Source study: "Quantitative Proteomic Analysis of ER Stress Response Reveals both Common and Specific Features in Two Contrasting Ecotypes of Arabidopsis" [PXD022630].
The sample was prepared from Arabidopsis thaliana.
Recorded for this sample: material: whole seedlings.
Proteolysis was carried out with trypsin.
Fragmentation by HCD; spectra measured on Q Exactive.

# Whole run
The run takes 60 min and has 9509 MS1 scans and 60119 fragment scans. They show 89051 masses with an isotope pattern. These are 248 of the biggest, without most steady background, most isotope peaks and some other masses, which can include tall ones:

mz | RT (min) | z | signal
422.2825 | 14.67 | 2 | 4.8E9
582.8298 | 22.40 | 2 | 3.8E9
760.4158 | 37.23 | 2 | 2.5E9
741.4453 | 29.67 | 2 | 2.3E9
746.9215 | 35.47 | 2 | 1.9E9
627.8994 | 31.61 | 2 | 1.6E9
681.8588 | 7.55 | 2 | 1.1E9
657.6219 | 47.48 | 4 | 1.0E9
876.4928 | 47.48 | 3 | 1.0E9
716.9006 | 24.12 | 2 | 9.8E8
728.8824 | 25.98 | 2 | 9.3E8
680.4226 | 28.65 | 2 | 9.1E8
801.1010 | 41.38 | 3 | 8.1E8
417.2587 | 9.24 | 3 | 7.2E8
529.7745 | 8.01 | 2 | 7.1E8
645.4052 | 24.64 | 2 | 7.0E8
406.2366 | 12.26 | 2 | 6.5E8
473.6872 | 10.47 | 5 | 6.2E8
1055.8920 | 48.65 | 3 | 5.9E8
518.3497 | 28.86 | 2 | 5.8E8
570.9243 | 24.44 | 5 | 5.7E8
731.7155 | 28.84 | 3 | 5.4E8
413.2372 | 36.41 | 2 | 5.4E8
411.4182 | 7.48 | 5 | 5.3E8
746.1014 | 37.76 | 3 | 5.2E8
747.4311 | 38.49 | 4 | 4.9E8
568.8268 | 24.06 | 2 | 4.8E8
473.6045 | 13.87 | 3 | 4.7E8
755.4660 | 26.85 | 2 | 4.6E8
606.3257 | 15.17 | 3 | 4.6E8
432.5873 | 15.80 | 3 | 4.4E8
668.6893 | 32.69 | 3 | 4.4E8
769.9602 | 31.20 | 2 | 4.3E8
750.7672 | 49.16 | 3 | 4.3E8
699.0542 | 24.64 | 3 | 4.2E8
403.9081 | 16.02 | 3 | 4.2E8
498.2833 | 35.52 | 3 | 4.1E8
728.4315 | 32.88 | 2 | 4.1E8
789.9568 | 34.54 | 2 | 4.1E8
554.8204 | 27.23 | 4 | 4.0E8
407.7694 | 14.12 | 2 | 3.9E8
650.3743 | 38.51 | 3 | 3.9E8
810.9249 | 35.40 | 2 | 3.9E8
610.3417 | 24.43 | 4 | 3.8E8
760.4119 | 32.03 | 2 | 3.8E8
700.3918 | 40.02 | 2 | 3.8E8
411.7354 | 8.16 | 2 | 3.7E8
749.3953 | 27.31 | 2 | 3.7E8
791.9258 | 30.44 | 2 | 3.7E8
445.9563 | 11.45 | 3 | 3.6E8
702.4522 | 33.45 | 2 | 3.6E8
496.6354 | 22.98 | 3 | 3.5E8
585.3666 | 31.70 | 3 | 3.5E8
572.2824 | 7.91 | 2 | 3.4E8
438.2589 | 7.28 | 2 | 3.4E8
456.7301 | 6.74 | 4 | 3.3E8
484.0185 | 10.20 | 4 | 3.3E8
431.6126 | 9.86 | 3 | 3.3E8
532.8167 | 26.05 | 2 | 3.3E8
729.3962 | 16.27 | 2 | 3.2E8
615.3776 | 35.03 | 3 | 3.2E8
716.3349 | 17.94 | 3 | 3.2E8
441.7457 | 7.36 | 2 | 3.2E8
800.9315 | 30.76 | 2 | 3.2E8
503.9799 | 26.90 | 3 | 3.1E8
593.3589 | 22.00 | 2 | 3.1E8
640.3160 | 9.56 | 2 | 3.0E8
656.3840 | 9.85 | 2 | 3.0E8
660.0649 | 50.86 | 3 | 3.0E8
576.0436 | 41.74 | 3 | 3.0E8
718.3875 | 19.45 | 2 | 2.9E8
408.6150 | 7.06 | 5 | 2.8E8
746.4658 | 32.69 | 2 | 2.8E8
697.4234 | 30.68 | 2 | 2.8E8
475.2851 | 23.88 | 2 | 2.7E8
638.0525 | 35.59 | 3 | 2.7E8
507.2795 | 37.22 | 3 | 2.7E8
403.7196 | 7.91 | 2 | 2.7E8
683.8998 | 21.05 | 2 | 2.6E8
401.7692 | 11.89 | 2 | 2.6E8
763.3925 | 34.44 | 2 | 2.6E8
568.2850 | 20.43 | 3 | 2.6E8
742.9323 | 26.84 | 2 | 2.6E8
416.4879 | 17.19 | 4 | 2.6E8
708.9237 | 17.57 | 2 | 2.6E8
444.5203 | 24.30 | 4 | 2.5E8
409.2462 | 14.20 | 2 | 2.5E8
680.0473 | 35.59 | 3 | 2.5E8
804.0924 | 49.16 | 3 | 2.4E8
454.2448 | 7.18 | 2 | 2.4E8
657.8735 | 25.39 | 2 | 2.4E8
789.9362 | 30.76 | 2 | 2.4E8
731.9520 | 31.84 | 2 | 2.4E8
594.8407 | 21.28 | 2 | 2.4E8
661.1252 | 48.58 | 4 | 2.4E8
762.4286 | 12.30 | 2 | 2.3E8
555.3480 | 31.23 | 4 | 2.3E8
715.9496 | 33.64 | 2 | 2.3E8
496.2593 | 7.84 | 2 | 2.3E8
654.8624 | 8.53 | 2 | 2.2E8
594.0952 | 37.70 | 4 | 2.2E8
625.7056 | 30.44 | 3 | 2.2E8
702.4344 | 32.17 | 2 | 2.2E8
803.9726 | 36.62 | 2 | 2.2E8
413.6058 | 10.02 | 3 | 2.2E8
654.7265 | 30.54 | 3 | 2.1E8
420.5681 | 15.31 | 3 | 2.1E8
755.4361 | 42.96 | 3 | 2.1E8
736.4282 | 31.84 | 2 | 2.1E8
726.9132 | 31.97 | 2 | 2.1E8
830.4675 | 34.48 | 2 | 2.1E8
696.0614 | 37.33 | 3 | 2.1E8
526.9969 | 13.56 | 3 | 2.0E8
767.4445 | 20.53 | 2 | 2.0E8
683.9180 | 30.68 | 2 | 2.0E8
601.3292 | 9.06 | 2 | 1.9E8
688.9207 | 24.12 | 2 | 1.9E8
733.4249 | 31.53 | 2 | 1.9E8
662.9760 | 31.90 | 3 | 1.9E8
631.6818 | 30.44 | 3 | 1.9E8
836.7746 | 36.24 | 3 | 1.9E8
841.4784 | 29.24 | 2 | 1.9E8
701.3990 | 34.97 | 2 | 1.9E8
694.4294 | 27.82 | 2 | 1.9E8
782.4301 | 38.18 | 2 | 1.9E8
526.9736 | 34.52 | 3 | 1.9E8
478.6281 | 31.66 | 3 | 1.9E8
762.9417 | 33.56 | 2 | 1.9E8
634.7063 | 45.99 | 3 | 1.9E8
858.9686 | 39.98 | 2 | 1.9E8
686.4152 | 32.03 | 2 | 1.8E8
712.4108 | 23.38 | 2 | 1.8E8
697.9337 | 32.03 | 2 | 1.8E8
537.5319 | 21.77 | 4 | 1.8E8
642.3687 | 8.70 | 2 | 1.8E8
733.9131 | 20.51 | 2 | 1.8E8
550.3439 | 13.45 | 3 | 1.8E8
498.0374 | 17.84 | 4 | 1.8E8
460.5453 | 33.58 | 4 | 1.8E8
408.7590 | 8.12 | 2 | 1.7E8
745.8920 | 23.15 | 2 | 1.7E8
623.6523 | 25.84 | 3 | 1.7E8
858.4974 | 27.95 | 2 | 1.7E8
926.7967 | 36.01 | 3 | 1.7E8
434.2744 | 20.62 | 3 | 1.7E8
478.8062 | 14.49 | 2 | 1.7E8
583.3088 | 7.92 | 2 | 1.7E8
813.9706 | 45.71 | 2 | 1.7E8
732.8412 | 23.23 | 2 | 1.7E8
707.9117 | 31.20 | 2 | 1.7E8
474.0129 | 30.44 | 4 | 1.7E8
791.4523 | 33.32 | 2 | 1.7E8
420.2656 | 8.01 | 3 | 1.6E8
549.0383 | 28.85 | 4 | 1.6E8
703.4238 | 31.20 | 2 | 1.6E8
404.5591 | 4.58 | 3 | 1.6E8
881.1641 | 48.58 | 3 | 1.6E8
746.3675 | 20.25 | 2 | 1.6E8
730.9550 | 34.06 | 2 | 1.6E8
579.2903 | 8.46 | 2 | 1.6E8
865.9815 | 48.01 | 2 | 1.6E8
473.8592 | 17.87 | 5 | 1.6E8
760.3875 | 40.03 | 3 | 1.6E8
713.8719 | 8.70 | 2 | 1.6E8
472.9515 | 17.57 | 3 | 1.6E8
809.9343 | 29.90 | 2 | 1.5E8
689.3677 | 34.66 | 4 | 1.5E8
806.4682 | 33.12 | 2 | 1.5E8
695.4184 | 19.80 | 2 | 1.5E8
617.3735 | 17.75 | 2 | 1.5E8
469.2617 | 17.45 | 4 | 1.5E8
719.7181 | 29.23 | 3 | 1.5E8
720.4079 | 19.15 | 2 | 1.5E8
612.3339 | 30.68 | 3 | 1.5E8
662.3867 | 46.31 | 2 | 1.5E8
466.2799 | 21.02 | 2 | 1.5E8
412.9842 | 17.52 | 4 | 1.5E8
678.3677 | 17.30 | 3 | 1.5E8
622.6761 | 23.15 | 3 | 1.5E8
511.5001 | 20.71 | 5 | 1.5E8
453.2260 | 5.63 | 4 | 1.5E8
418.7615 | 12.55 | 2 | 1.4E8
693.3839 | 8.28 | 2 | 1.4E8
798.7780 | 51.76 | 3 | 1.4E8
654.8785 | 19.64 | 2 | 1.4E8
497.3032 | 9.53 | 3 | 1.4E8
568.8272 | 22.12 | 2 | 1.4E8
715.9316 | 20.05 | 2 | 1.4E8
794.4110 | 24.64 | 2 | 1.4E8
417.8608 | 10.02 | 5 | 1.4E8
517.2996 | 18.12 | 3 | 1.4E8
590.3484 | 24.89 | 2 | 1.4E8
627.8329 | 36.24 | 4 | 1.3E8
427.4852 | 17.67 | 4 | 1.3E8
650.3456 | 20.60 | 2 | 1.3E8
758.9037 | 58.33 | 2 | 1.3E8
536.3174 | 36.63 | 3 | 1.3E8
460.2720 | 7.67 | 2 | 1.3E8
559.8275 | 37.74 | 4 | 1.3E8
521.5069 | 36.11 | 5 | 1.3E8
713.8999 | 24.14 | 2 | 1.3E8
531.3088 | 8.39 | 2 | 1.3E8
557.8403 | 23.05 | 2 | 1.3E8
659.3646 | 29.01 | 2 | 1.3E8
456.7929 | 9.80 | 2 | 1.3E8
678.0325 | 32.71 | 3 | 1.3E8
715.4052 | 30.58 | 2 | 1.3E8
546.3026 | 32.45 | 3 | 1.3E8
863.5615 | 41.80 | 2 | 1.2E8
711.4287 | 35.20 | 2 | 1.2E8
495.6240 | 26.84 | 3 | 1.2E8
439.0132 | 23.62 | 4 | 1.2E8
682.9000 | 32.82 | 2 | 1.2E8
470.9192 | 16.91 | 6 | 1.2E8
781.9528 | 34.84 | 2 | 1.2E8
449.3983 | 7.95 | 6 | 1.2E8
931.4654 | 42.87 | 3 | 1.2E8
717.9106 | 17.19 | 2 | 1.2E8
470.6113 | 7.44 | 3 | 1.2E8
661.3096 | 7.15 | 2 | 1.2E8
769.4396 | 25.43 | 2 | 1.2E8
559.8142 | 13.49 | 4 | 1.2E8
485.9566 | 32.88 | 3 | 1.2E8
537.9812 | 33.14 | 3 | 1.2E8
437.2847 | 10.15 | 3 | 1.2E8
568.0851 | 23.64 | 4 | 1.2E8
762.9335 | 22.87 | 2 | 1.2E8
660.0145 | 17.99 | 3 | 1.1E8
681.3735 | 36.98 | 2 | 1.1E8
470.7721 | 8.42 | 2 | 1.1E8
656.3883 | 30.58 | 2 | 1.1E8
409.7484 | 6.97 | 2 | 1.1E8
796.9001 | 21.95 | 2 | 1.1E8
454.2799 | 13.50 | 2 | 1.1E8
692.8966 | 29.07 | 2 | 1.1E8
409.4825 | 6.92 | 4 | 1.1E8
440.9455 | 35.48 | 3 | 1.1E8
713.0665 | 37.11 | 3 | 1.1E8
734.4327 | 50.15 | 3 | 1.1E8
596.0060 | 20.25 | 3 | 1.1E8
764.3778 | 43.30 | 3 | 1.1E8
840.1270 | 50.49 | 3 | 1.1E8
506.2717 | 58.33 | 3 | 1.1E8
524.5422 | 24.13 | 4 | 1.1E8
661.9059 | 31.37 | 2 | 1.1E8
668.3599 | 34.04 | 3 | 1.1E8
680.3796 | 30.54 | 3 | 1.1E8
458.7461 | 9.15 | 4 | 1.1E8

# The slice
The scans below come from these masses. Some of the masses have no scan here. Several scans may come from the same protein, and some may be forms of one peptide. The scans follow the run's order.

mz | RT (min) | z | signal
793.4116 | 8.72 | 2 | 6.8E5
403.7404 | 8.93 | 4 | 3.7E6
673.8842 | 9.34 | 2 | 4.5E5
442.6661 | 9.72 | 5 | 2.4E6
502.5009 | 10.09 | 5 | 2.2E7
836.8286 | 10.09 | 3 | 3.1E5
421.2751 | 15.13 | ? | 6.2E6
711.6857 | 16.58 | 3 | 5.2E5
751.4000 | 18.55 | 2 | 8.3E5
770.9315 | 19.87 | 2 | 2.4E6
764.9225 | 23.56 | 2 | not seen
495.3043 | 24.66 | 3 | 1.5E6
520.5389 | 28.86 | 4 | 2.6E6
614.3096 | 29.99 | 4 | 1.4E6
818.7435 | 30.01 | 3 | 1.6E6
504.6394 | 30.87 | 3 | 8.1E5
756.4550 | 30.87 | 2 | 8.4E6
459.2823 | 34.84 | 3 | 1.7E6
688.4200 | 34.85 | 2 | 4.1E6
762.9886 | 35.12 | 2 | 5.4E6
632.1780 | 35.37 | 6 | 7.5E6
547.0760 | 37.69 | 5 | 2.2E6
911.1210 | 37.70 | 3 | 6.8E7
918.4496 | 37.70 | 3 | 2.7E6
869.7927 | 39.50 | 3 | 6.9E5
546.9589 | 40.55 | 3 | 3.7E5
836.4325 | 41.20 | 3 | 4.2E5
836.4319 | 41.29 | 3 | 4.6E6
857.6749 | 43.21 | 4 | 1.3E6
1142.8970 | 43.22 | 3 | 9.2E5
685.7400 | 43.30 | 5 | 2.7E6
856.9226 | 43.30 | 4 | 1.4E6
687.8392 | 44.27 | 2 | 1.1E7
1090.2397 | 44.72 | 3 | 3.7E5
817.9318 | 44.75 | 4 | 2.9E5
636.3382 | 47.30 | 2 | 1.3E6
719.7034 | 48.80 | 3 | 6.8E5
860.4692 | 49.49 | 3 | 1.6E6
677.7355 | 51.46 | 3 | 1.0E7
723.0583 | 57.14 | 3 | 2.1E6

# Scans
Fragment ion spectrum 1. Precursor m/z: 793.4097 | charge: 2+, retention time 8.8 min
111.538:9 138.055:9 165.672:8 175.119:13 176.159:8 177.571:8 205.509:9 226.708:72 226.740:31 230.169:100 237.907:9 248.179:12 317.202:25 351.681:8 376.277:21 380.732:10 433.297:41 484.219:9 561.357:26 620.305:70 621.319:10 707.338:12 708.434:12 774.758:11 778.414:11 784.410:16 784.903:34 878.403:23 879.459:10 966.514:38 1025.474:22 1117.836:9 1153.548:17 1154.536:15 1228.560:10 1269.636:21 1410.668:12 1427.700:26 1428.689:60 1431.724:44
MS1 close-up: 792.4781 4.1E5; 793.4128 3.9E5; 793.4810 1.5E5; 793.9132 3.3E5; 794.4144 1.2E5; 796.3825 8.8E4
Suggested sequence: (tmt)-SSTDSGNFQGK(tmt)
Chance of being right: 99%
Source protein: Uncharacterized protein F15D2.28 (F15D2.28, Q9C7R4)
Annotated peaks:
376.277 → y1
433.297 → y2
561.357 → y3
708.434 → y4
966.514 → y7
1269.636 → y10
317.202 → b1
620.305 → b4
707.338 → b5
878.403 → b7
1025.474 → b8
1153.548 → b9
784.410 → precursor-H2O 2+
784.903 → precursor-NH3 2+
230.169 → intact tag
621.319 → b4 isotope
1154.536 → b9 isotope

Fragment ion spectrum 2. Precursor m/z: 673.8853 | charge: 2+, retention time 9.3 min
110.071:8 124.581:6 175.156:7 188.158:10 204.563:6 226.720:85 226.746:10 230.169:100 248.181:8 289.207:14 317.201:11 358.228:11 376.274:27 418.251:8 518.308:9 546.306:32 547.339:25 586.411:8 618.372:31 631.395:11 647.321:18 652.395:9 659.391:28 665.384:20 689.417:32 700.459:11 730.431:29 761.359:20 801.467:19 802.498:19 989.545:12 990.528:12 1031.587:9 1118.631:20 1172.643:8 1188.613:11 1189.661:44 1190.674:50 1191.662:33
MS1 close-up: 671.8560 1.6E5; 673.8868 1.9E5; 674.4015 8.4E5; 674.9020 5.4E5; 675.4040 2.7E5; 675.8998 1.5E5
Suggested sequence: (tmt)-QSSDNPIK(tmt)
Chance of being right: 85%
Source protein: Light-mediated development protein DET1 (DET1, P48732)
Annotated peaks:
376.274 → y1
586.411 → y3
700.459 → y4
989.545 → y7
358.228 → b1
647.321 → b4
761.359 → b5
230.169 → intact tag
Looks chimeric with: (tmt)-STQLAAGNK(tmt) (2+, m/z 674.40): b2 418.251, b3 546.306, y3 547.339, y4 618.372, b4 659.391, y5 689.417, b5 730.431, b6 801.467, y6 802.498

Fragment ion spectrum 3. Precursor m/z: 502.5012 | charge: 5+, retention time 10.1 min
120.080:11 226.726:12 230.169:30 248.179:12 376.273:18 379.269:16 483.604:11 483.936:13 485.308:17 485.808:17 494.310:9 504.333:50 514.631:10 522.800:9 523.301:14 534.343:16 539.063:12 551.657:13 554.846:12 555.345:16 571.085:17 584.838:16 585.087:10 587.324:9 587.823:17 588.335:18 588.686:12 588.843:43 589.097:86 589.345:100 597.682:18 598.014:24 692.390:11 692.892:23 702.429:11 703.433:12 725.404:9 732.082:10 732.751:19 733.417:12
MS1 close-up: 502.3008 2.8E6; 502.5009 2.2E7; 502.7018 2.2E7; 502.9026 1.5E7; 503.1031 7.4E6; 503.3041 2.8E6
Suggested sequence: (tmt)-IGK(tmt)PDRPLEGERPAGTK(tmt)
Chance of being right: 99%
Source protein: LIM domain-containing protein WLIM1 (WLIM1, Q94JX5)
Annotated peaks:
376.273 → y1
534.343 → y3
702.429 → y5
522.800 → y8 2+
587.324 → y9 2+
692.390 → y11 2+
379.269 → b3 2+
485.308 → b5 2+
554.846 → b6-NH3 2+
230.169 → intact tag
485.808 → b5 2+ isotope
555.345 → b6-NH3 2+ isotope

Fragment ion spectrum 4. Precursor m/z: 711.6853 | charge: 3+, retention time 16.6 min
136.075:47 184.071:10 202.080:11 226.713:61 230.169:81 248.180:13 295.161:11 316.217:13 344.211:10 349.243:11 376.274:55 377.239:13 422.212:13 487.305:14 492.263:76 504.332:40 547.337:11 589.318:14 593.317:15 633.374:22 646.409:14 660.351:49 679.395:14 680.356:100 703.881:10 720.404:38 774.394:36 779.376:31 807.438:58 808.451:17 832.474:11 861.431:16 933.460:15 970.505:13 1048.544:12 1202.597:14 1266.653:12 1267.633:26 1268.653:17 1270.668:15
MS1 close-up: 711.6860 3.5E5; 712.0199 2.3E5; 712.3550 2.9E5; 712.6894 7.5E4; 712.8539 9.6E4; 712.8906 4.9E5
Suggested sequence: (tmt)-FDPANSTNSYSSEQK(tmt)
Chance of being right: 99%
Source protein: Uncharacterized protein (AN1_LOCUS10104, A0A654EZE2)
Annotated peaks:
376.274 → y1
504.332 → y2
633.374 → y3
720.404 → y4
807.438 → y5
970.505 → y6
377.239 → b1
492.263 → b2
589.318 → b3
660.351 → b4
774.394 → b5
861.431 → b6
487.305 → y2-NH3
349.243 → a1
184.071 → int(NS-H2O)
202.080 → int(NS)
136.075 → immonium Y
230.169 → intact tag
808.451 → y5 isotope

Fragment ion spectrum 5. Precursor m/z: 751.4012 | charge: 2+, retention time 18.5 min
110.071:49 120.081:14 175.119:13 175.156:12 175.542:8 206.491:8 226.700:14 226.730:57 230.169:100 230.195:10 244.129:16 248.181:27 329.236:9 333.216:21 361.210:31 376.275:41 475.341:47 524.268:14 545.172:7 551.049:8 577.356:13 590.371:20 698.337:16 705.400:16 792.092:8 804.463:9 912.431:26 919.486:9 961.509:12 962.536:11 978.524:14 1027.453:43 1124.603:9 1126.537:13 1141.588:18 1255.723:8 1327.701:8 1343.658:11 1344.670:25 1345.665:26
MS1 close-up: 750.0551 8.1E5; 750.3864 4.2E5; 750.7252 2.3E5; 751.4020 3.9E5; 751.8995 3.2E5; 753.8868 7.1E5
Suggested sequence: (tmt)-MYSSVDDVK(tmt)
Chance of being right: 99%
Source protein: DNAJ heat shock N-terminal domain-containing protein (At1g18700, A0A1P8AM23)
Annotated peaks:
376.275 → y1
475.341 → y2
590.371 → y3
705.400 → y4
804.463 → y5
978.524 → y7
1141.588 → y8
361.210 → b1
524.268 → b2
698.337 → b4
912.431 → b6
1027.453 → b7
1126.537 → b8
961.509 → y7-NH3
333.216 → a1
230.169 → intact tag

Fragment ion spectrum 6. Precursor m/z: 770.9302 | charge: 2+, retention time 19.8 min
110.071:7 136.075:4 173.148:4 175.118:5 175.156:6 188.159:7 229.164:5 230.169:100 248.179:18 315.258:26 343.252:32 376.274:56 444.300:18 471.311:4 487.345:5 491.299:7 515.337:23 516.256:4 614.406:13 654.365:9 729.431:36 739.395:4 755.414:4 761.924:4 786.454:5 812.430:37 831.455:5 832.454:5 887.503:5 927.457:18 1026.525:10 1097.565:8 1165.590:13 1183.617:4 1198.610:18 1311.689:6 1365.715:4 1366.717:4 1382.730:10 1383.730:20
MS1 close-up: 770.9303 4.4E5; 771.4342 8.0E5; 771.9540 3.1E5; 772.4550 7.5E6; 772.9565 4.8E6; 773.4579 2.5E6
Suggested sequence: (tmt)-ITAVDGTYDK(tmt)
Chance of being right: 99%
Source protein: PYK10-binding protein 1 (PBP1, O04314)
Annotated peaks:
376.274 → y1
491.299 → y2
654.365 → y3
755.414 → y4
812.430 → y5
927.457 → y6
1026.525 → y7
1097.565 → y8
1198.610 → y9
343.252 → b1
444.300 → b2
515.337 → b3
614.406 → b4
729.431 → b5
786.454 → b6
887.503 → b7
1165.590 → b9
315.258 → a1
487.345 → a3
761.924 → precursor-H2O 2+
136.075 → immonium Y
230.169 → intact tag

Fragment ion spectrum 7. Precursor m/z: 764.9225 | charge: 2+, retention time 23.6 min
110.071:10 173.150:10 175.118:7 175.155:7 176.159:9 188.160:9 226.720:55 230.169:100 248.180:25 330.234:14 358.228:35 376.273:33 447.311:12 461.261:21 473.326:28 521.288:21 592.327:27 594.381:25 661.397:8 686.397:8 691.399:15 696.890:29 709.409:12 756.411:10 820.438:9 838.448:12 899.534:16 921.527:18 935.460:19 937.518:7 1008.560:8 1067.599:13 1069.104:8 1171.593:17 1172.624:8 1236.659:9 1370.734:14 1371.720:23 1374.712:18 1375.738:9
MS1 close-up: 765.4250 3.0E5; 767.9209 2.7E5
Suggested sequence: (tmt)-QYAVEDFAK(tmt)
Chance of being right: 99%
Source protein: DNAJ heat shock N-terminal domain-containing protein (At1g18700, A0A1P8AM23)
Annotated peaks:
376.273 → y1
447.311 → y2
594.381 → y3
709.409 → y4
838.448 → y5
937.518 → y6
1008.560 → y7
358.228 → b1
521.288 → b2
592.327 → b3
691.399 → b4
820.438 → b5
935.460 → b6
330.234 → a1
756.411 → precursor-NH3 2+
230.169 → intact tag

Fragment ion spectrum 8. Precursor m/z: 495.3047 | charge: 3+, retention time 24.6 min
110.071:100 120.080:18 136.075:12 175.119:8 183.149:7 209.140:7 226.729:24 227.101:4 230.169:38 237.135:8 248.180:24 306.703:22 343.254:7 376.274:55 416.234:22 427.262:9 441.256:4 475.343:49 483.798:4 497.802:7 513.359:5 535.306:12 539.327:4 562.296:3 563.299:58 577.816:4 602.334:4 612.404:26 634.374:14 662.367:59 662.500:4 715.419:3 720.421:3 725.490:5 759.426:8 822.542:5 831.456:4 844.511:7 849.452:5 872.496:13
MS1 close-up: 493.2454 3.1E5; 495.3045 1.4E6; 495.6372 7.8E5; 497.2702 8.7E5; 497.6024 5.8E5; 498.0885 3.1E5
Suggested sequence: (tmt)-GEFVPLHVK(tmt)
Chance of being right: 99%
Source protein: Histone deacetylase HDT1 (HDT1, Q9FVE6)
Annotated peaks:
376.274 → y1
475.343 → y2
612.404 → y3
306.703 → y3 2+
725.490 → y4
822.542 → y5
416.234 → b2
563.299 → b3
662.367 → b4
759.426 → b5
872.496 → b6
535.306 → a3
634.374 → a4
844.511 → a6
209.140 → int(HV-CO)
237.135 → int(HV)
110.071 → immonium H
120.080 → immonium F
230.169 → intact tag

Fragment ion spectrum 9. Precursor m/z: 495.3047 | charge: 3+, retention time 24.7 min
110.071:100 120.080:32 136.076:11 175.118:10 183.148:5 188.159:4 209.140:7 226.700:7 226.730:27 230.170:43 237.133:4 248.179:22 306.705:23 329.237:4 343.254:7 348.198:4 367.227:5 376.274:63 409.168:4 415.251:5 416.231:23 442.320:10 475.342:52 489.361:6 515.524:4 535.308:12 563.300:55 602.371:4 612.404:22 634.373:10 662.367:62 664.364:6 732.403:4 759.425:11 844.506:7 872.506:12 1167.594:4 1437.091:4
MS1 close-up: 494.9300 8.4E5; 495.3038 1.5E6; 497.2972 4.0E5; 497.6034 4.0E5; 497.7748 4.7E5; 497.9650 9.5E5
The same precursor as scan 8 and at about the same time. Recurring here: scan 8's b3, b4, b5, b6, y1, y2, y3 and y3 2+.
Suggested sequence: (tmt)-GEFVPLHVK(tmt)
Chance of being right: 99%
Source protein: Histone deacetylase HDT1 (HDT1, Q9FVE6)
Annotated peaks:
376.274 → y1
475.342 → y2
612.404 → y3
306.705 → y3 2+
416.231 → b2
563.300 → b3
662.367 → b4
759.425 → b5
872.506 → b6
535.308 → a3
634.373 → a4
844.506 → a6
209.140 → int(HV-CO)
237.133 → int(HV)
348.198 → int(PLH)
110.071 → immonium H
120.080 → immonium F
230.170 → intact tag

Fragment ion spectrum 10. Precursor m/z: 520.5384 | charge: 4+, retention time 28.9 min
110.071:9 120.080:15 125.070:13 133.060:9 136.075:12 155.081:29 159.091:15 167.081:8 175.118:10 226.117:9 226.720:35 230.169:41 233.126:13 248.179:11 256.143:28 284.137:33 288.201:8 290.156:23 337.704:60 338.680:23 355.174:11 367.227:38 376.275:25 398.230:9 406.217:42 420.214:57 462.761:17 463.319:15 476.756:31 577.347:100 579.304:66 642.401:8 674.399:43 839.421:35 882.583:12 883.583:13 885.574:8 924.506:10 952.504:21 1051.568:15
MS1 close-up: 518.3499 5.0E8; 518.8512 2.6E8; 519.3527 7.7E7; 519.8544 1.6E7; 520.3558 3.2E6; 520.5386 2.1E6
Suggested sequence: (tmt)-HPDPYIVPWAPGGSK(tmt)
Chance of being right: 99%
Source protein: NADH dehydrogenase [ubiquinone] 1 beta subcomplex subunit 9 (AT9943_LOCUS17519, A0A7G2F4T0)
Annotated peaks:
376.275 → y1
577.347 → y4
674.399 → y5
337.704 → y5 2+
367.227 → b1
579.304 → b3
290.156 → b3 2+
338.680 → b4 2+
839.421 → b5
420.214 → b5 2+
952.504 → b6
476.756 → b6 2+
1051.568 → b7
924.506 → a6
155.081 → int(PG)
226.117 → int(APG)
256.143 → int(PW-CO)
284.137 → int(PW)
355.174 → int(PWA)
110.071 → immonium H
136.075 → immonium Y
159.091 → immonium W
230.169 → intact tag

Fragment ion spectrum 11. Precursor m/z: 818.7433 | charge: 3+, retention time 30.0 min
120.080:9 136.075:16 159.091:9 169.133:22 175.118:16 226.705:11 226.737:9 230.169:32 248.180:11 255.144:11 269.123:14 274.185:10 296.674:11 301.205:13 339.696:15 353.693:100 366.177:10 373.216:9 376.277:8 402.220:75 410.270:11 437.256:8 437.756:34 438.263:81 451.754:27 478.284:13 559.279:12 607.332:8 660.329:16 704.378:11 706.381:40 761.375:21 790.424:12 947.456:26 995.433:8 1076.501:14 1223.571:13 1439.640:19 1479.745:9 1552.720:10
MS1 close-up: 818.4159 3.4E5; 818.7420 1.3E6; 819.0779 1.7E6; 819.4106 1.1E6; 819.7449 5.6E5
Suggested sequence: (tmt)-AHPGNPVISEFEWTTGETPR
Chance of being right: 99%
Source protein: Methyl-CpG-binding domain-containing protein 10 (MBD10, Q9XI36)
Annotated peaks:
175.118 → y1
373.216 → y3
559.279 → y5
660.329 → y6
761.375 → y7
947.456 → y8
1076.501 → y9
1223.571 → y10
1439.640 → y12
1552.720 → y13
301.205 → b1
438.263 → b2
296.674 → b4 2+
706.381 → b5
353.693 → b5 2+
402.220 → b6 2+
451.754 → b7 2+
255.144 → y2-NH3
607.332 → b10-H2O 2+
410.270 → a2
269.123 → int(PGN)
366.177 → int(PGNP)
120.080 → immonium F
159.091 → immonium W
230.169 → intact tag

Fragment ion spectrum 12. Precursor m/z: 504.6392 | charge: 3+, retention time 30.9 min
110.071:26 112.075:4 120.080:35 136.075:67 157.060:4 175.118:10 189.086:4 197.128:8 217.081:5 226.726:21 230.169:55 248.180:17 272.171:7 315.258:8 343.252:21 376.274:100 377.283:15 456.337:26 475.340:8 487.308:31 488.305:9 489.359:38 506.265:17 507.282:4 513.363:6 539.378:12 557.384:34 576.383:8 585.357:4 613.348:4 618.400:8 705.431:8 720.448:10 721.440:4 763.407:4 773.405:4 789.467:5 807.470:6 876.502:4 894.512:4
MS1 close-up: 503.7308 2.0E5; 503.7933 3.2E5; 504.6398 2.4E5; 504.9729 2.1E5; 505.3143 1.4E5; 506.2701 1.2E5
Suggested sequence: (tmt)-LLTYSSELK(tmt)
Chance of being right: 99%
Source protein: Uncharacterized protein (AXX17_At5g05610, A0A178UFW7)
Annotated peaks:
376.274 → y1
489.359 → y2
618.400 → y3
705.431 → y4
343.252 → b1
456.337 → b2
557.384 → b3
720.448 → b4
807.470 → b5
894.512 → b6
539.378 → b3-H2O
789.467 → b5-H2O
876.502 → b6-H2O
315.258 → a1
189.086 → int(SE-CO)
217.081 → int(SE)
136.075 → immonium Y
230.169 → intact tag
377.283 → y1 isotope
721.440 → b4 isotope

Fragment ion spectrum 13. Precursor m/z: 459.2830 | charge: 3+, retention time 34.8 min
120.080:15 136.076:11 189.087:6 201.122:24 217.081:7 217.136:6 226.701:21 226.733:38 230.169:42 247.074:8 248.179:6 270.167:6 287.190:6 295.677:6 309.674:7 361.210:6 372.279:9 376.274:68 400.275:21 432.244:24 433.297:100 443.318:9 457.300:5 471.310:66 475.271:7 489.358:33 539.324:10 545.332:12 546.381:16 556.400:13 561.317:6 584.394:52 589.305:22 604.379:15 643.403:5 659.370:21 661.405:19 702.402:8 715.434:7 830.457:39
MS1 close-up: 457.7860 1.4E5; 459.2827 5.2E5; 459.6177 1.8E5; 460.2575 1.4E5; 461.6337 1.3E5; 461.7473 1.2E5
Suggested sequence: (tmt)-GIALMDIGK(tmt)
Chance of being right: 99%
Source protein: Cysteine--tRNA ligase 2, cytoplasmic (At5g38830, B3LFA4)
Annotated peaks:
376.274 → y1
433.297 → y2
546.381 → y3
661.405 → y4
545.332 → y8 2+
287.190 → b1
400.275 → b2
471.310 → b3
584.394 → b4
715.434 → b5
830.457 → b6
643.403 → y4-H2O
372.279 → a2
443.318 → a3
556.400 → a4
247.074 → int(MD)
230.169 → intact tag

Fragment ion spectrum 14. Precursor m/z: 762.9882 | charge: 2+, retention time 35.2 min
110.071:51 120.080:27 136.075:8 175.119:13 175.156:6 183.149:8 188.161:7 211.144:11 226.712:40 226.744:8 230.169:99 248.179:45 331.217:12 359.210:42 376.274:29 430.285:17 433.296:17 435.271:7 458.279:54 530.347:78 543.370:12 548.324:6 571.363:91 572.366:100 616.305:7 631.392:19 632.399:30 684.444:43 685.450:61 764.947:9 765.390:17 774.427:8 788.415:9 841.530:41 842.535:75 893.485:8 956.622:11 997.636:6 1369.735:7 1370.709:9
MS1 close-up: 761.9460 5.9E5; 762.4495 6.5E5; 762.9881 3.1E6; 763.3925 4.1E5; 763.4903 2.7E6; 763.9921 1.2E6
Suggested sequence: (tmt)-EVLIPITPGK(tmt)
Chance of being right: 99%
Source protein: Cysteine--tRNA ligase 2, cytoplasmic (At5g38830, B3LFA4)
Annotated peaks:
376.274 → y1
433.296 → y2
530.347 → y3
631.392 → y4
841.530 → y6
359.210 → b1
458.279 → b2
571.363 → b3
684.444 → b4
331.217 → a1
430.285 → a2
543.370 → a3
230.169 → intact tag

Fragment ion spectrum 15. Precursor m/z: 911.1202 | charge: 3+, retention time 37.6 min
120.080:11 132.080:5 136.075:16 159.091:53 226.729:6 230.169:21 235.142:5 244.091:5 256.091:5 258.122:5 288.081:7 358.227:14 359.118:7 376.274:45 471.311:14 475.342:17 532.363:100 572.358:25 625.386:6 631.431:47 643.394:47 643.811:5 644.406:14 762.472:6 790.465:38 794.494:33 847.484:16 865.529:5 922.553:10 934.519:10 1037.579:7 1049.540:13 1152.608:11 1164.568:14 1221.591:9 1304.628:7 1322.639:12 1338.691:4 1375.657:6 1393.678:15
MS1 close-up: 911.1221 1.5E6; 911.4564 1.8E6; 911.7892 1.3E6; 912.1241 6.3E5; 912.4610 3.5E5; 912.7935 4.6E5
Suggested sequence: (tmt)-QLTAFGSDDGTAWDDGAYVGVK(tmt)
Chance of being right: 99%
Source protein: a variant or close relative of PYK10-binding protein 1 (PBP1, O04314)
Annotated peaks:
376.274 → y1
475.342 → y2
532.363 → y3
631.431 → y4
794.494 → y5
865.529 → y6
922.553 → y7
1037.579 → y8
1152.608 → y9
1338.691 → y10
358.227 → b1
471.311 → b2
572.358 → b3
643.394 → b4
790.465 → b5
847.484 → b6
934.519 → b7
1049.540 → b8
1164.568 → b9
1221.591 → b10
1322.639 → b11
1393.678 → b12
625.386 → b4-H2O
1304.628 → b11-H2O
1375.657 → b12-H2O
762.472 → a5
244.091 → int(DGA)
258.122 → int(AW)
288.081 → int(DDG)
359.118 → int(DDGA)
120.080 → immonium F
136.075 → immonium Y
159.091 → immonium W
230.169 → intact tag
644.406 → b4 isotope

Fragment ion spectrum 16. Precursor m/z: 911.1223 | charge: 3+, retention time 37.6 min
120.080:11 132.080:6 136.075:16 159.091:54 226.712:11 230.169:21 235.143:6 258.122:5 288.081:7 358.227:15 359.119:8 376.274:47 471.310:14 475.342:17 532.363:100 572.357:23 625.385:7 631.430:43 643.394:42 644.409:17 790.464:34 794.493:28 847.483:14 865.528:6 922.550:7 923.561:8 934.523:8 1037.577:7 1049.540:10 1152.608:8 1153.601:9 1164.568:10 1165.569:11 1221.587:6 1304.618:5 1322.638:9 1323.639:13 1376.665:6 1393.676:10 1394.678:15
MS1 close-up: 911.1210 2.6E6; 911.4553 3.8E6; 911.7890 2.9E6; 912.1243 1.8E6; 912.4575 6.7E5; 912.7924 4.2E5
Same precursor as scan 15 and at about the same time. Shared peaks include that scan's y2, y3, y4, y5, y6, y7, y8 and y9.
Suggested sequence: (tmt)-QLTAFGSDDGTAWDDGAYVGVK(tmt)
Chance of being right: 99%
Source protein: a variant or close relative of PYK10-binding protein 1 (PBP1, O04314)
Annotated peaks:
376.274 → y1
475.342 → y2
532.363 → y3
631.430 → y4
794.493 → y5
865.528 → y6
922.550 → y7
1037.577 → y8
1152.608 → y9
358.227 → b1
471.310 → b2
572.357 → b3
643.394 → b4
790.464 → b5
847.483 → b6
934.523 → b7
1049.540 → b8
1164.568 → b9
1221.587 → b10
1322.638 → b11
1393.676 → b12
625.385 → b4-H2O
1304.618 → b11-H2O
258.122 → int(AW)
288.081 → int(DDG)
359.119 → int(DDGA)
120.080 → immonium F
136.075 → immonium Y
159.091 → immonium W
230.169 → intact tag
923.561 → y7 isotope
1153.601 → y9 isotope
1165.569 → b9 isotope
1323.639 → b11 isotope
1394.678 → b12 isotope

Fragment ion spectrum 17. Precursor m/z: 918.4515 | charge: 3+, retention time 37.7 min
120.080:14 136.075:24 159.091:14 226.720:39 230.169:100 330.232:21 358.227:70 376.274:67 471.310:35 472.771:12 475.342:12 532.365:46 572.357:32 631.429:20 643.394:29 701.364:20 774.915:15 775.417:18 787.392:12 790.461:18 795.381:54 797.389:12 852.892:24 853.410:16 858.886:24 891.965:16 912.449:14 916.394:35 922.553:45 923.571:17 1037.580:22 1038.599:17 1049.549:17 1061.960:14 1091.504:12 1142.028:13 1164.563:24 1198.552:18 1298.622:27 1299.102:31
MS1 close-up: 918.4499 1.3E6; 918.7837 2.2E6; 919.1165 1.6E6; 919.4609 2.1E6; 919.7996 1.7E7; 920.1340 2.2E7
Compared with scan 16, this peptide measures about 21.99 Da heavier. Recurring here: scan 16's b8, b9, y1, y2, y3, y4, y7 and y8.
Suggested sequence: (tmt)-QLTAFGSDDGTAWDDGAYVGVK(tmt) and a sodium ion in place of a proton (+21.982 Da), position not fixed by the fragments
Chance of being right: 90%
Source protein: a variant or close relative of PYK10-binding protein 1 (PBP1, O04314)
Annotated peaks:
376.274 → y1
475.342 → y2
532.365 → y3
631.429 → y4
922.553 → y7
1037.580 → y8
795.381 → y13 2+
852.892 → y14 2+
1091.504 → y19 2+
1142.028 → y20 2+
1198.552 → y21 2+
358.227 → b1
471.310 → b2
572.357 → b3
643.394 → b4
790.461 → b5
1049.549 → b8
1164.563 → b9
330.232 → a1
912.449 → precursor-H2O 3+
120.080 → immonium F
136.075 → immonium Y
159.091 → immonium W
230.169 → intact tag
923.571 → y7 isotope
1038.599 → y8 isotope

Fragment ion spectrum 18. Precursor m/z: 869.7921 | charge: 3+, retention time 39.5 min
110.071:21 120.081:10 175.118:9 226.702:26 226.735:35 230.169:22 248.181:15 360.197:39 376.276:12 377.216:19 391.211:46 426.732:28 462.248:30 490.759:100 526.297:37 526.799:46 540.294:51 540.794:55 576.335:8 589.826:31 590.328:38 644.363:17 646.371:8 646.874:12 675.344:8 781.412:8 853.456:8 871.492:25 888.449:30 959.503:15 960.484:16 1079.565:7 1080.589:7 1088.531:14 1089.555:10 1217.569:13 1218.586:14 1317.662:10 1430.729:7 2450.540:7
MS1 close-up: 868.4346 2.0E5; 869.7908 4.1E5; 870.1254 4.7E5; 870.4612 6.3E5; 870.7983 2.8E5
Suggested sequence: (tmt)-IWDHAAGVVIVEEAGGVVTDAGGR
Chance of being right: 99%
Source protein: 3',5'-bisphosphate nucleotidase AHL (AHL, Q38945)
Annotated peaks:
175.118 → y1
360.197 → y4
675.344 → y7
888.449 → y10
959.503 → y11
1088.531 → y12
1217.569 → y13
644.363 → b3
781.412 → b4
391.211 → b4 2+
426.732 → b5 2+
462.248 → b6 2+
490.759 → b7 2+
1079.565 → b8
540.294 → b8 2+
589.826 → b9 2+
646.371 → b10 2+
110.071 → immonium H
230.169 → intact tag
540.794 → b8 2+ isotope
590.328 → b9 2+ isotope
646.874 → b10 2+ isotope
1218.586 → y13 isotope

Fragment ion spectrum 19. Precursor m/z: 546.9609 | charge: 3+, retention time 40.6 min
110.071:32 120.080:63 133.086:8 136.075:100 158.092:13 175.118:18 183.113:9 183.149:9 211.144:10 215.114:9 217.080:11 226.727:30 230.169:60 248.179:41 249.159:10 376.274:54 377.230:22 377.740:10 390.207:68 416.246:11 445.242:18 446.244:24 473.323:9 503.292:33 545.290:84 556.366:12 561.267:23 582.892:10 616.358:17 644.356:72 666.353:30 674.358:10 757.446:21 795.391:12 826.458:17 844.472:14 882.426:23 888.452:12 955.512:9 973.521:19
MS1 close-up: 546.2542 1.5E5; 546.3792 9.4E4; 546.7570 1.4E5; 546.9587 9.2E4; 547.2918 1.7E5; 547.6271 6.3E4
Suggested sequence: (tmt)-WEVISEYIGTGR
Chance of being right: 99%
Source protein: Uncharacterized protein (AXX17_At5g05610, A0A178UFW7)
Annotated peaks:
175.118 → y1
390.207 → y4
503.292 → y5
666.353 → y6
795.391 → y7
882.426 → y8
416.246 → b1
545.290 → b2
644.356 → b3
757.446 → b4
844.472 → b5
973.521 → b6
158.092 → y1-NH3
215.114 → y2-NH3
826.458 → b5-H2O
955.512 → b6-H2O
616.358 → a3
217.080 → int(SE)
136.075 → immonium Y
230.169 → intact tag

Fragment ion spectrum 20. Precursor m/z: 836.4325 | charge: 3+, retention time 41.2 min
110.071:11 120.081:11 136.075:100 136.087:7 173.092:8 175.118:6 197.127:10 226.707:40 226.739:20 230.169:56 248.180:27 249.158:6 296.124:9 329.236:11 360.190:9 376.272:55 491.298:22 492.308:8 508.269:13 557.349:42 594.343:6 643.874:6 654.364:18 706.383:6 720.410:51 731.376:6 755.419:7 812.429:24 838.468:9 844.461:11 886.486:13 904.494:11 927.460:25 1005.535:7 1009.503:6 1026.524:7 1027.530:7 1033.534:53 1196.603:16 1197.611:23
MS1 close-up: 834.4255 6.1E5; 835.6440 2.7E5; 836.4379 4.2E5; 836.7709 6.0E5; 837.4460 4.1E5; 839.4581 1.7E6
Relative to scan 6, this peptide measures about 966.43 Da heavier. Recurring here: scan 6's y1, y2, y3, y4, y5, y6 and y7.
Suggested sequence: (tmt)-VLDYPSEYITAVDGTYDK(tmt)
Chance of being right: 99%
Source protein: PYK10-binding protein 1 (PBP1, O04314)
Annotated peaks:
376.272 → y1
491.298 → y2
654.364 → y3
755.419 → y4
812.429 → y5
927.460 → y6
1026.524 → y7
329.236 → b1
557.349 → b3
720.410 → b4
904.494 → b6
1033.534 → b7
1196.603 → b8
1009.503 → y7-NH3
886.486 → b6-H2O
1005.535 → a7
173.092 → int(TA)
136.075 → immonium Y
230.169 → intact tag
492.308 → y2 isotope
1027.530 → y7 isotope
1197.611 → b8 isotope

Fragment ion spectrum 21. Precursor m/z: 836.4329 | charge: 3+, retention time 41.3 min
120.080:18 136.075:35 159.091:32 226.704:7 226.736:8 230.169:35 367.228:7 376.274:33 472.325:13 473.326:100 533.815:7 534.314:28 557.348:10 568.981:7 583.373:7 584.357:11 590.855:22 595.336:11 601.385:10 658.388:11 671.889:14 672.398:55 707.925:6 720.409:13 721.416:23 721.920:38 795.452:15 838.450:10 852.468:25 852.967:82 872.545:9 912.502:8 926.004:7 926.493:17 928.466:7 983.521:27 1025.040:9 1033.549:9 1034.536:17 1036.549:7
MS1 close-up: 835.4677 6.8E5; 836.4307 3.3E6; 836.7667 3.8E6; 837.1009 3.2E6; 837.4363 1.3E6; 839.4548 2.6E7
Same precursor as scan 20 and at about the same time. The peaks in common include that scan's b3, b4, b7 and y1.
Suggested sequence: (tmt)-VLDYPSEYITAVDGTYDK(tmt)
Chance of being right: 60%
Source protein: PYK10-binding protein 1 (PBP1, O04314), if the peptide is right
Annotated peaks:
376.274 → y1
557.348 → b3
720.409 → b4
1033.549 → b7
136.075 → immonium Y
230.169 → intact tag

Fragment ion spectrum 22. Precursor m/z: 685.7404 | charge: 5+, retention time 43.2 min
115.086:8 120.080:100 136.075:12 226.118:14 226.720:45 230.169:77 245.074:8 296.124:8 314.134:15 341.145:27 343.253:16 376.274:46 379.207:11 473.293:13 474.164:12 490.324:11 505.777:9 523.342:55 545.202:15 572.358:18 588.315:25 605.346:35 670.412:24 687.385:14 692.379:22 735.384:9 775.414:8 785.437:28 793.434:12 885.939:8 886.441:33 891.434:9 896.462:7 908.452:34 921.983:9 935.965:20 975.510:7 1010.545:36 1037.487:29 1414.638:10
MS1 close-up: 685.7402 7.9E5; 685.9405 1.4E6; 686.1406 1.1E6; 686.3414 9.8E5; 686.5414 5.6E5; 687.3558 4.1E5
Suggested sequence: (tmt)-IFDSTDEFDDK(tmt)VPTDC(cam)APQDFFK(tmt)
Chance of being right: 99%
Source protein: Uncharacterized protein (AXX17_At5g05610, A0A178UFW7)
Annotated peaks:
376.274 → y1
523.342 → y2
670.412 → y3
785.437 → y4
1010.545 → y6
505.777 → y6 2+
343.253 → b1
490.324 → b2
605.346 → b3
692.379 → b4
793.434 → b5
908.452 → b6
1037.487 → b7
886.441 → b11 2+
935.965 → b12 2+
896.462 → y5-NH3
775.414 → b5-H2O
226.118 → int(PQ)
245.074 → int(DE)
296.124 → int(PTD-H2O)
314.134 → int(PTD)
341.145 → int(PQD)
473.293 → int(DK(tmt))
474.164 → int(PTDC(cam))
545.202 → int(PTDC(cam)A)
572.358 → int(DK(tmt)V)
588.315 → int(DDK(tmt))
687.385 → int(DDK(tmt)V)
735.384 → int(FDDK(tmt))
120.080 → immonium F
230.169 → intact tag

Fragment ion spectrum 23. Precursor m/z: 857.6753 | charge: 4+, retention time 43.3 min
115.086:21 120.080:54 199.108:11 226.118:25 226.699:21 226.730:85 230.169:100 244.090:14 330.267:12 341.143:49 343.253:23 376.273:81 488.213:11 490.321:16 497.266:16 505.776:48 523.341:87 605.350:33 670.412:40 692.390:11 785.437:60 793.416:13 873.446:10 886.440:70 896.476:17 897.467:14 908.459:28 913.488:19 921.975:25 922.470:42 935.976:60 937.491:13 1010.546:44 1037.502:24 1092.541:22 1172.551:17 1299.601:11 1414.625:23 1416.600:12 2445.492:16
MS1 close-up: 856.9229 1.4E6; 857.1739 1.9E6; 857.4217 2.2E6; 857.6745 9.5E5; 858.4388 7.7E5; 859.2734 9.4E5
Suggested sequence: (tmt)-IFDSTDEFDDK(tmt)VPTDC(cam)APQDFFK(tmt) selected as M+3
Chance of being right: 99%
Source protein: Uncharacterized protein (AXX17_At5g05610, A0A178UFW7)
Annotated peaks:
376.273 → y1
523.341 → y2
670.412 → y3
785.437 → y4
913.488 → y5
1010.546 → y6
505.776 → y6 2+
343.253 → b1
490.321 → b2
605.350 → b3
692.390 → b4
793.416 → b5
908.459 → b6
1037.502 → b7
1299.601 → b9
1414.625 → b10
886.440 → b11 2+
935.976 → b12 2+
1092.541 → b15 2+
1172.551 → b16 2+
896.476 → y5-NH3
497.266 → y6-NH3 2+
199.108 → int(PT)
226.118 → int(PQ)
244.090 → int(QD)
341.143 → int(PQD)
488.213 → int(PQDF)
120.080 → immonium F
230.169 → intact tag
897.467 → y5-NH3 isotope

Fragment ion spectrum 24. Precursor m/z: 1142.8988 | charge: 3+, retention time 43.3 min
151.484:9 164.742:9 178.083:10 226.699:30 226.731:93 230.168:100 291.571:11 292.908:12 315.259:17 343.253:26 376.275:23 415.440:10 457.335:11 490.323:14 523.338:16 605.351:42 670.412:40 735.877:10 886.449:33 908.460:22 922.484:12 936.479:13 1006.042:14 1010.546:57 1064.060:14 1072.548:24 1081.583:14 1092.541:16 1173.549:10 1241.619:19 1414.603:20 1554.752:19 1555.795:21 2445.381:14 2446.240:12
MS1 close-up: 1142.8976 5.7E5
Suggested sequence: (tmt)-IFDSTDEFDDK(tmt)VPTDC(cam)APQDFFK(tmt) selected as M+2
Chance of being right: 99%
Source protein: Uncharacterized protein (AXX17_At5g05610, A0A178UFW7)
Annotated peaks:
376.275 → y1
523.338 → y2
670.412 → y3
1010.546 → y6
1081.583 → y7
1241.619 → y8
1554.752 → y11
1006.042 → y13 2+
343.253 → b1
490.323 → b2
605.351 → b3
908.460 → b6
1414.603 → b10
886.449 → b11 2+
1092.541 → b15 2+
315.259 → a1
457.335 → int(K(tmt)V)
230.168 → intact tag

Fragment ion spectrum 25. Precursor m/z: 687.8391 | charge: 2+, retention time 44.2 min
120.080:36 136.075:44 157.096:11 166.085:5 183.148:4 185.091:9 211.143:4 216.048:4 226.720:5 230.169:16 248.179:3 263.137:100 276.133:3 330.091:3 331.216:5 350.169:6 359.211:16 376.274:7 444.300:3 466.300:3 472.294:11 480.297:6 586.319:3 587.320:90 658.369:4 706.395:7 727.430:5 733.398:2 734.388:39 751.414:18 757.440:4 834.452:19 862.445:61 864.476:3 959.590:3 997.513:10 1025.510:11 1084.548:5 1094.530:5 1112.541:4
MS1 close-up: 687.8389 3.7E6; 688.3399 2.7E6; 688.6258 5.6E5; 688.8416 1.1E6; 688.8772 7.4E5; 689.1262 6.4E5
Suggested sequence: (tmt)-ELDFQYSPF
Chance of being right: 99%
Source protein: Uncharacterized protein F15D2.28 (F15D2.28, Q9C7R4)
Annotated peaks:
166.085 → y1
263.137 → y2
350.169 → y3
359.211 → b1
472.294 → b2
587.320 → b3
734.388 → b4
862.445 → b5
1025.510 → b6
1112.541 → b7
1094.530 → b7-H2O
331.216 → a1
444.300 → a2
706.395 → a4
834.452 → a5
997.513 → a6
1084.548 → a7
157.096 → int(SP-CO)
185.091 → int(SP)
276.133 → int(FQ)
120.080 → immonium F
136.075 → immonium Y
230.169 → intact tag

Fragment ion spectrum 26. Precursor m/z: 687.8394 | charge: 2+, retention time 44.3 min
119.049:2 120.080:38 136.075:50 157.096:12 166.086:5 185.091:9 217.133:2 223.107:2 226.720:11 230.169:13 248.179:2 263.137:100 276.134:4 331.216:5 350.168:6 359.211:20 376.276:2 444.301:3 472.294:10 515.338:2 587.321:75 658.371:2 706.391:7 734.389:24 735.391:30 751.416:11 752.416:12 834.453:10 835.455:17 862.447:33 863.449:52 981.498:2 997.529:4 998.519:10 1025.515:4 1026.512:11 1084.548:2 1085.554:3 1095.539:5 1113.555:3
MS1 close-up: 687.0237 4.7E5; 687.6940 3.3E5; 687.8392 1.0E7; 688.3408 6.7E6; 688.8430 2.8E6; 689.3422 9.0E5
Same precursor as scan 25 and at about the same time. Recurring here: that scan's b2, b3, b4, b5, b6, y1, y2 and y3.
Suggested sequence: (tmt)-ELDFQYSPF
Chance of being right: 99%
Source protein: Uncharacterized protein F15D2.28 (F15D2.28, Q9C7R4)
Annotated peaks:
166.086 → y1
263.137 → y2
350.168 → y3
359.211 → b1
472.294 → b2
587.321 → b3
734.389 → b4
862.447 → b5
1025.515 → b6
331.216 → a1
444.301 → a2
706.391 → a4
834.453 → a5
157.096 → int(SP-CO)
185.091 → int(SP)
276.134 → int(FQ)
120.080 → immonium F
136.075 → immonium Y
230.169 → intact tag

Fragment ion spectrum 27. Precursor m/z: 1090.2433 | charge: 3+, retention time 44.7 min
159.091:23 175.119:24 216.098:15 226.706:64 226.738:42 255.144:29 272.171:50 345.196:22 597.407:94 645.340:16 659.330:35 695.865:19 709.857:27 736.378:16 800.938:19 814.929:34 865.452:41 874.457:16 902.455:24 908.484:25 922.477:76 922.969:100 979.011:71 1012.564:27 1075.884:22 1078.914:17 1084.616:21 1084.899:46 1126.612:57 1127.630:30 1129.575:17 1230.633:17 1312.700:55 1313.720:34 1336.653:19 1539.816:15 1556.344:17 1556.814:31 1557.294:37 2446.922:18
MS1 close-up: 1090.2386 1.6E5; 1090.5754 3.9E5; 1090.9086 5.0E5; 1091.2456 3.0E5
Suggested sequence: (tmt)-DSTMVRPATETPITNLWNSNVDLVIPR
Chance of being right: 90%
Source protein: Shikimate O-hydroxycinnamoyltransferase (HST, Q9FI78)
Annotated peaks:
175.119 → y1
272.171 → y2
597.407 → y5
1012.564 → y9
1126.612 → y10
1312.700 → y11
1539.816 → y13
345.196 → b1
659.330 → b10 2+
709.857 → b11 2+
814.929 → b13 2+
865.452 → b14 2+
922.477 → b15 2+
979.011 → b16 2+
1336.653 → b22 2+
255.144 → y2-NH3
902.455 → b6-NH3
216.098 → int(TN)
159.091 → immonium W
922.969 → b15 2+ isotope
1127.630 → y10 isotope
1313.720 → y11 isotope

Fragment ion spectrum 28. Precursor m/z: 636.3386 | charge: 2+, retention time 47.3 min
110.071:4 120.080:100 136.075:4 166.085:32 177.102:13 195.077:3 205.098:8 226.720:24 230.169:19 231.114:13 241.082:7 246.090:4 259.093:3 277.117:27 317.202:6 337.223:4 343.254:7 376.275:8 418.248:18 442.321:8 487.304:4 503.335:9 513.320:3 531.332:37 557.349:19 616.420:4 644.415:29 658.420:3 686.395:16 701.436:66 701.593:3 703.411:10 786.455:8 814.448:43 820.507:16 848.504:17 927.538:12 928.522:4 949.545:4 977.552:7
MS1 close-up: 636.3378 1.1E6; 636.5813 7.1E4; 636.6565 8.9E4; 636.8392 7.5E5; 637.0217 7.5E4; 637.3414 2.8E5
Suggested sequence: (tmt)-STLLGFEEF
Chance of being right: 99%
Source protein: PYK10-binding protein 1 (PBP1, O04314) (or a close relative)
Annotated peaks:
166.085 → y1
317.202 → b1
418.248 → b2
531.332 → b3
644.415 → b4
701.436 → b5
848.504 → b6
977.552 → b7
277.117 → y2-H2O
513.320 → b3-H2O
503.335 → a3
616.420 → a4
820.507 → a6
949.545 → a7
177.102 → int(GF-CO)
205.098 → int(GF)
241.082 → int(EE-H2O)
259.093 → int(EE)
120.080 → immonium F
230.169 → intact tag

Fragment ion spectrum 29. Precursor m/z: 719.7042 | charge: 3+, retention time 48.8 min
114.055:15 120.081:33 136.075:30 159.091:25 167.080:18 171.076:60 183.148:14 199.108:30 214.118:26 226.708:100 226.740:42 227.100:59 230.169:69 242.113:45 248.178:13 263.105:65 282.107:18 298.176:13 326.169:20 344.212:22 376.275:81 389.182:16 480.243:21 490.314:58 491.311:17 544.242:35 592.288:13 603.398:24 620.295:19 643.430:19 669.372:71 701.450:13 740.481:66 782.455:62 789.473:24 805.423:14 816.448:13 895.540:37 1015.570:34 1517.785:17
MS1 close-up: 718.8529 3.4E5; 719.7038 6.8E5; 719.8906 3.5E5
Suggested sequence: (ac)-AGAYDPSLPEVPEWLNK(tmt)
Chance of being right: 99%
Source protein: Ammonium transporter 2 (AMT2, Q9M6N7)
Annotated peaks:
376.275 → y1
490.314 → y2
603.398 → y3
789.473 → y4
1015.570 → y6
114.055 → b1
171.076 → b2
242.113 → b3
214.118 → a3
298.176 → int(PSL)
326.169 → int(PEV)
136.075 → immonium Y
159.091 → immonium W
230.169 → intact tag
491.311 → y2 isotope

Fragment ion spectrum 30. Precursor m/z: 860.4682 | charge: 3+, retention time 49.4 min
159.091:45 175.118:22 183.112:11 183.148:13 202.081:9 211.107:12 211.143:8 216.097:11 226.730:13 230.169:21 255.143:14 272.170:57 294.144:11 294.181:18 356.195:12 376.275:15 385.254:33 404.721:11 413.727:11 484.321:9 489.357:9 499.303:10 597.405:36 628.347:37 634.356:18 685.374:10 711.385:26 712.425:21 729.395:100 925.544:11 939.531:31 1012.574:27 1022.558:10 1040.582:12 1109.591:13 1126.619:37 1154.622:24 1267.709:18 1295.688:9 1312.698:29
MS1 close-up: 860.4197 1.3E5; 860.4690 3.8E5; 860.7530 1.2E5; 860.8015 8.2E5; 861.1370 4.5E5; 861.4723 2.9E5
Relative to scan 27, this peptide measures about 689.33 Da lighter. Shared peaks include that scan's y1, y2, y5, y9, y10 and y11.
Suggested sequence: (tmt)-PATETPITNLWNSNVDLVIPR
Chance of being right: 99%
Source protein: Shikimate O-hydroxycinnamoyltransferase (HST, Q9FI78)
Annotated peaks:
175.118 → y1
272.170 → y2
385.254 → y3
484.321 → y4
597.405 → y5
712.425 → y6
925.544 → y8
1012.574 → y9
1126.619 → y10
1312.698 → y11
499.303 → b3
628.347 → b4
729.395 → b5
939.531 → b7
1040.582 → b8
1154.622 → b9
1267.709 → b10
255.143 → y2-NH3
1109.591 → y10-NH3
711.385 → b5-H2O
1022.558 → b8-H2O
183.148 → int(PI-CO)
202.081 → int(NS)
211.143 → int(PI)
216.097 → int(TN)
159.091 → immonium W
230.169 → intact tag

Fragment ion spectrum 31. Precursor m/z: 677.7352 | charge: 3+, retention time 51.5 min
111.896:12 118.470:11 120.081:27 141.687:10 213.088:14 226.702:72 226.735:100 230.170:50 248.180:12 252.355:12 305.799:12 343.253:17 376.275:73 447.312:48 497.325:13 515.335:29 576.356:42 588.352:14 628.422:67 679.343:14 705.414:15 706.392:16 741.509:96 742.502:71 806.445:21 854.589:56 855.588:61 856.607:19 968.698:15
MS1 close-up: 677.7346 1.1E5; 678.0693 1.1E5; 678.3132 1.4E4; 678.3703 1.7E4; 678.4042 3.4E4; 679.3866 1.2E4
Suggested sequence: (tmt)-LATLLLLEETEEAK(tmt)
Chance of being right: 99%
Source protein: Uncharacterized protein (AXX17_At5g05610, A0A178UFW7)
Annotated peaks:
376.275 → y1
447.312 → y2
576.356 → y3
806.445 → y5
343.253 → b1
515.335 → b3
628.422 → b4
741.509 → b5
854.589 → b6
497.325 → b3-H2O
230.170 → intact tag
742.502 → b5 isotope
855.588 → b6 isotope

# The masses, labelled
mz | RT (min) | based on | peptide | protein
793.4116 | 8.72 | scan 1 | (tmt)-SSTDSGNFQGK(tmt) | F15D2.28
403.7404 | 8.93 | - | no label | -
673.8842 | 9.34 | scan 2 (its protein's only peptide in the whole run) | (tmt)-QSSDNPIK(tmt) | DET1 (rests on one peptide)
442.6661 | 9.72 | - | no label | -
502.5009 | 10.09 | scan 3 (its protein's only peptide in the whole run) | (tmt)-IGK(tmt)PDRPLEGERPAGTK(tmt) | WLIM1 (rests on one peptide)
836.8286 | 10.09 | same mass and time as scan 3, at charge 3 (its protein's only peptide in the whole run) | (tmt)-IGK(tmt)PDRPLEGERPAGTK(tmt) | WLIM1 (rests on one peptide)
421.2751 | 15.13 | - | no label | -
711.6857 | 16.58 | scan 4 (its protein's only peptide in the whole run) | (tmt)-FDPANSTNSYSSEQK(tmt) | Uncharacterized protein (A0A654EZE2) (rests on one peptide)
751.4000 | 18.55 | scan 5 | (tmt)-MYSSVDDVK(tmt) | DNAJ heat shock N-terminal domain-containing protein (A0A1P8AM23)
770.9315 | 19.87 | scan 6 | (tmt)-ITAVDGTYDK(tmt) | PBP1
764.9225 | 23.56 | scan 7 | (tmt)-QYAVEDFAK(tmt) | DNAJ heat shock N-terminal domain-containing protein (A0A1P8AM23)
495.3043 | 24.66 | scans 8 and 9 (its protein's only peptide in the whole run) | (tmt)-GEFVPLHVK(tmt) | HDT1 (rests on one peptide)
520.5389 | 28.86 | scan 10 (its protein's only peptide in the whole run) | (tmt)-HPDPYIVPWAPGGSK(tmt) | NADH dehydrogenase [ubiquinone] 1 beta subcomplex subunit 9 (A0A7G2F4T0) (rests on one peptide)
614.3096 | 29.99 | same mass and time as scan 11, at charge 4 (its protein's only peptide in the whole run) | (tmt)-AHPGNPVISEFEWTTGETPR | MBD10 (rests on one peptide)
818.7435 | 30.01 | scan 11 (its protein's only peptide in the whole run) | (tmt)-AHPGNPVISEFEWTTGETPR | MBD10 (rests on one peptide)
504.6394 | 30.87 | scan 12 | (tmt)-LLTYSSELK(tmt) | Uncharacterized protein (A0A178UFW7)
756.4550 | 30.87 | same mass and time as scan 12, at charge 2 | (tmt)-LLTYSSELK(tmt) | Uncharacterized protein (A0A178UFW7)
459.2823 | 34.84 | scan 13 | (tmt)-GIALMDIGK(tmt) | At5g38830
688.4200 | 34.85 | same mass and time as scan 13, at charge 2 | (tmt)-GIALMDIGK(tmt) | At5g38830
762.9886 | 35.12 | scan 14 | (tmt)-EVLIPITPGK(tmt) | At5g38830
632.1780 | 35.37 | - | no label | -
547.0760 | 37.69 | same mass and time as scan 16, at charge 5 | (tmt)-QLTAFGSDDGTAWDDGAYVGVK(tmt) | a variant or close relative of PBP1
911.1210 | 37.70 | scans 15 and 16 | (tmt)-QLTAFGSDDGTAWDDGAYVGVK(tmt) | a variant or close relative of PBP1
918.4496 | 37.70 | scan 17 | (tmt)-QLTAFGSDDGTAWDDGAYVGVK(tmt), carrying a sodium ion in place of a proton (+21.982 Da) at an undetermined site | a variant or close relative of PBP1
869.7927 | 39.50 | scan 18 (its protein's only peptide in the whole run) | (tmt)-IWDHAAGVVIVEEAGGVVTDAGGR | AHL (rests on one peptide)
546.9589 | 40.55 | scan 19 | (tmt)-WEVISEYIGTGR | Uncharacterized protein (A0A178UFW7)
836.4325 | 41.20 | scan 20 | (tmt)-VLDYPSEYITAVDGTYDK(tmt) | PBP1
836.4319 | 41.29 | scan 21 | (tmt)-VLDYPSEYITAVDGTYDK(tmt) (uncertain) | PBP1, if the peptide is right
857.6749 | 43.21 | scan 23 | (tmt)-IFDSTDEFDDK(tmt)VPTDC(cam)APQDFFK(tmt) selected as M+3 | Uncharacterized protein (A0A178UFW7)
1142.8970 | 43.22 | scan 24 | (tmt)-IFDSTDEFDDK(tmt)VPTDC(cam)APQDFFK(tmt) selected as M+2 | Uncharacterized protein (A0A178UFW7)
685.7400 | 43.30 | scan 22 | (tmt)-IFDSTDEFDDK(tmt)VPTDC(cam)APQDFFK(tmt) | Uncharacterized protein (A0A178UFW7)
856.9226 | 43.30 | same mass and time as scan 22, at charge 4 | (tmt)-IFDSTDEFDDK(tmt)VPTDC(cam)APQDFFK(tmt) | Uncharacterized protein (A0A178UFW7)
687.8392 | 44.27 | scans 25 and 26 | (tmt)-ELDFQYSPF | F15D2.28
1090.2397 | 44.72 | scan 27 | (tmt)-DSTMVRPATETPITNLWNSNVDLVIPR | HST
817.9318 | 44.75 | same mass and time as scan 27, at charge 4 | (tmt)-DSTMVRPATETPITNLWNSNVDLVIPR | HST
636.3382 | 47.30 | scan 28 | (tmt)-STLLGFEEF | PBP1 (or a close relative)
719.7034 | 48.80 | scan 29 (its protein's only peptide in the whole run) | (ac)-AGAYDPSLPEVPEWLNK(tmt) | AMT2 (rests on one peptide)
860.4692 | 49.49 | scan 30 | (tmt)-PATETPITNLWNSNVDLVIPR | HST
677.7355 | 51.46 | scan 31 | (tmt)-LATLLLLEETEEAK(tmt) | Uncharacterized protein (A0A178UFW7)
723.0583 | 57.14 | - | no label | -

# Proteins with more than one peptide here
- Scans 1, 25 and 26: 2 peptides of Uncharacterized protein F15D2.28 (F15D2.28, Q9C7R4). These scans cover residues 140-150 and 552-560 of its 858 residues.
- Scans 5 and 7: 2 peptides of DNAJ heat shock N-terminal domain-containing protein (At1g18700, A0A1P8AM23). These scans cover residues 90-98 and 157-165 of its 738 residues.
- Scans 6, 15, 16, 17, 20 and 28: 4 peptides of PYK10-binding protein 1 (PBP1, O04314) or of its close relatives. Scan 21 may belong here too.
- Scans 12, 19, 22, 23, 24 and 31: 4 peptides of Uncharacterized protein (AXX17_At5g05610, A0A178UFW7). These scans cover residues 12-20, 135-148, 177-199 and 500-511 of its 663 residues.
- Scans 13 and 14: 2 peptides of Cysteine--tRNA ligase 2, cytoplasmic (At5g38830, B3LFA4). These scans cover residues 19-28 and 487-495 of its 511 residues.
- Scans 27 and 30: 2 peptides of Shikimate O-hydroxycinnamoyltransferase (HST, Q9FI78). These scans cover residues 7-33 of its 433 residues.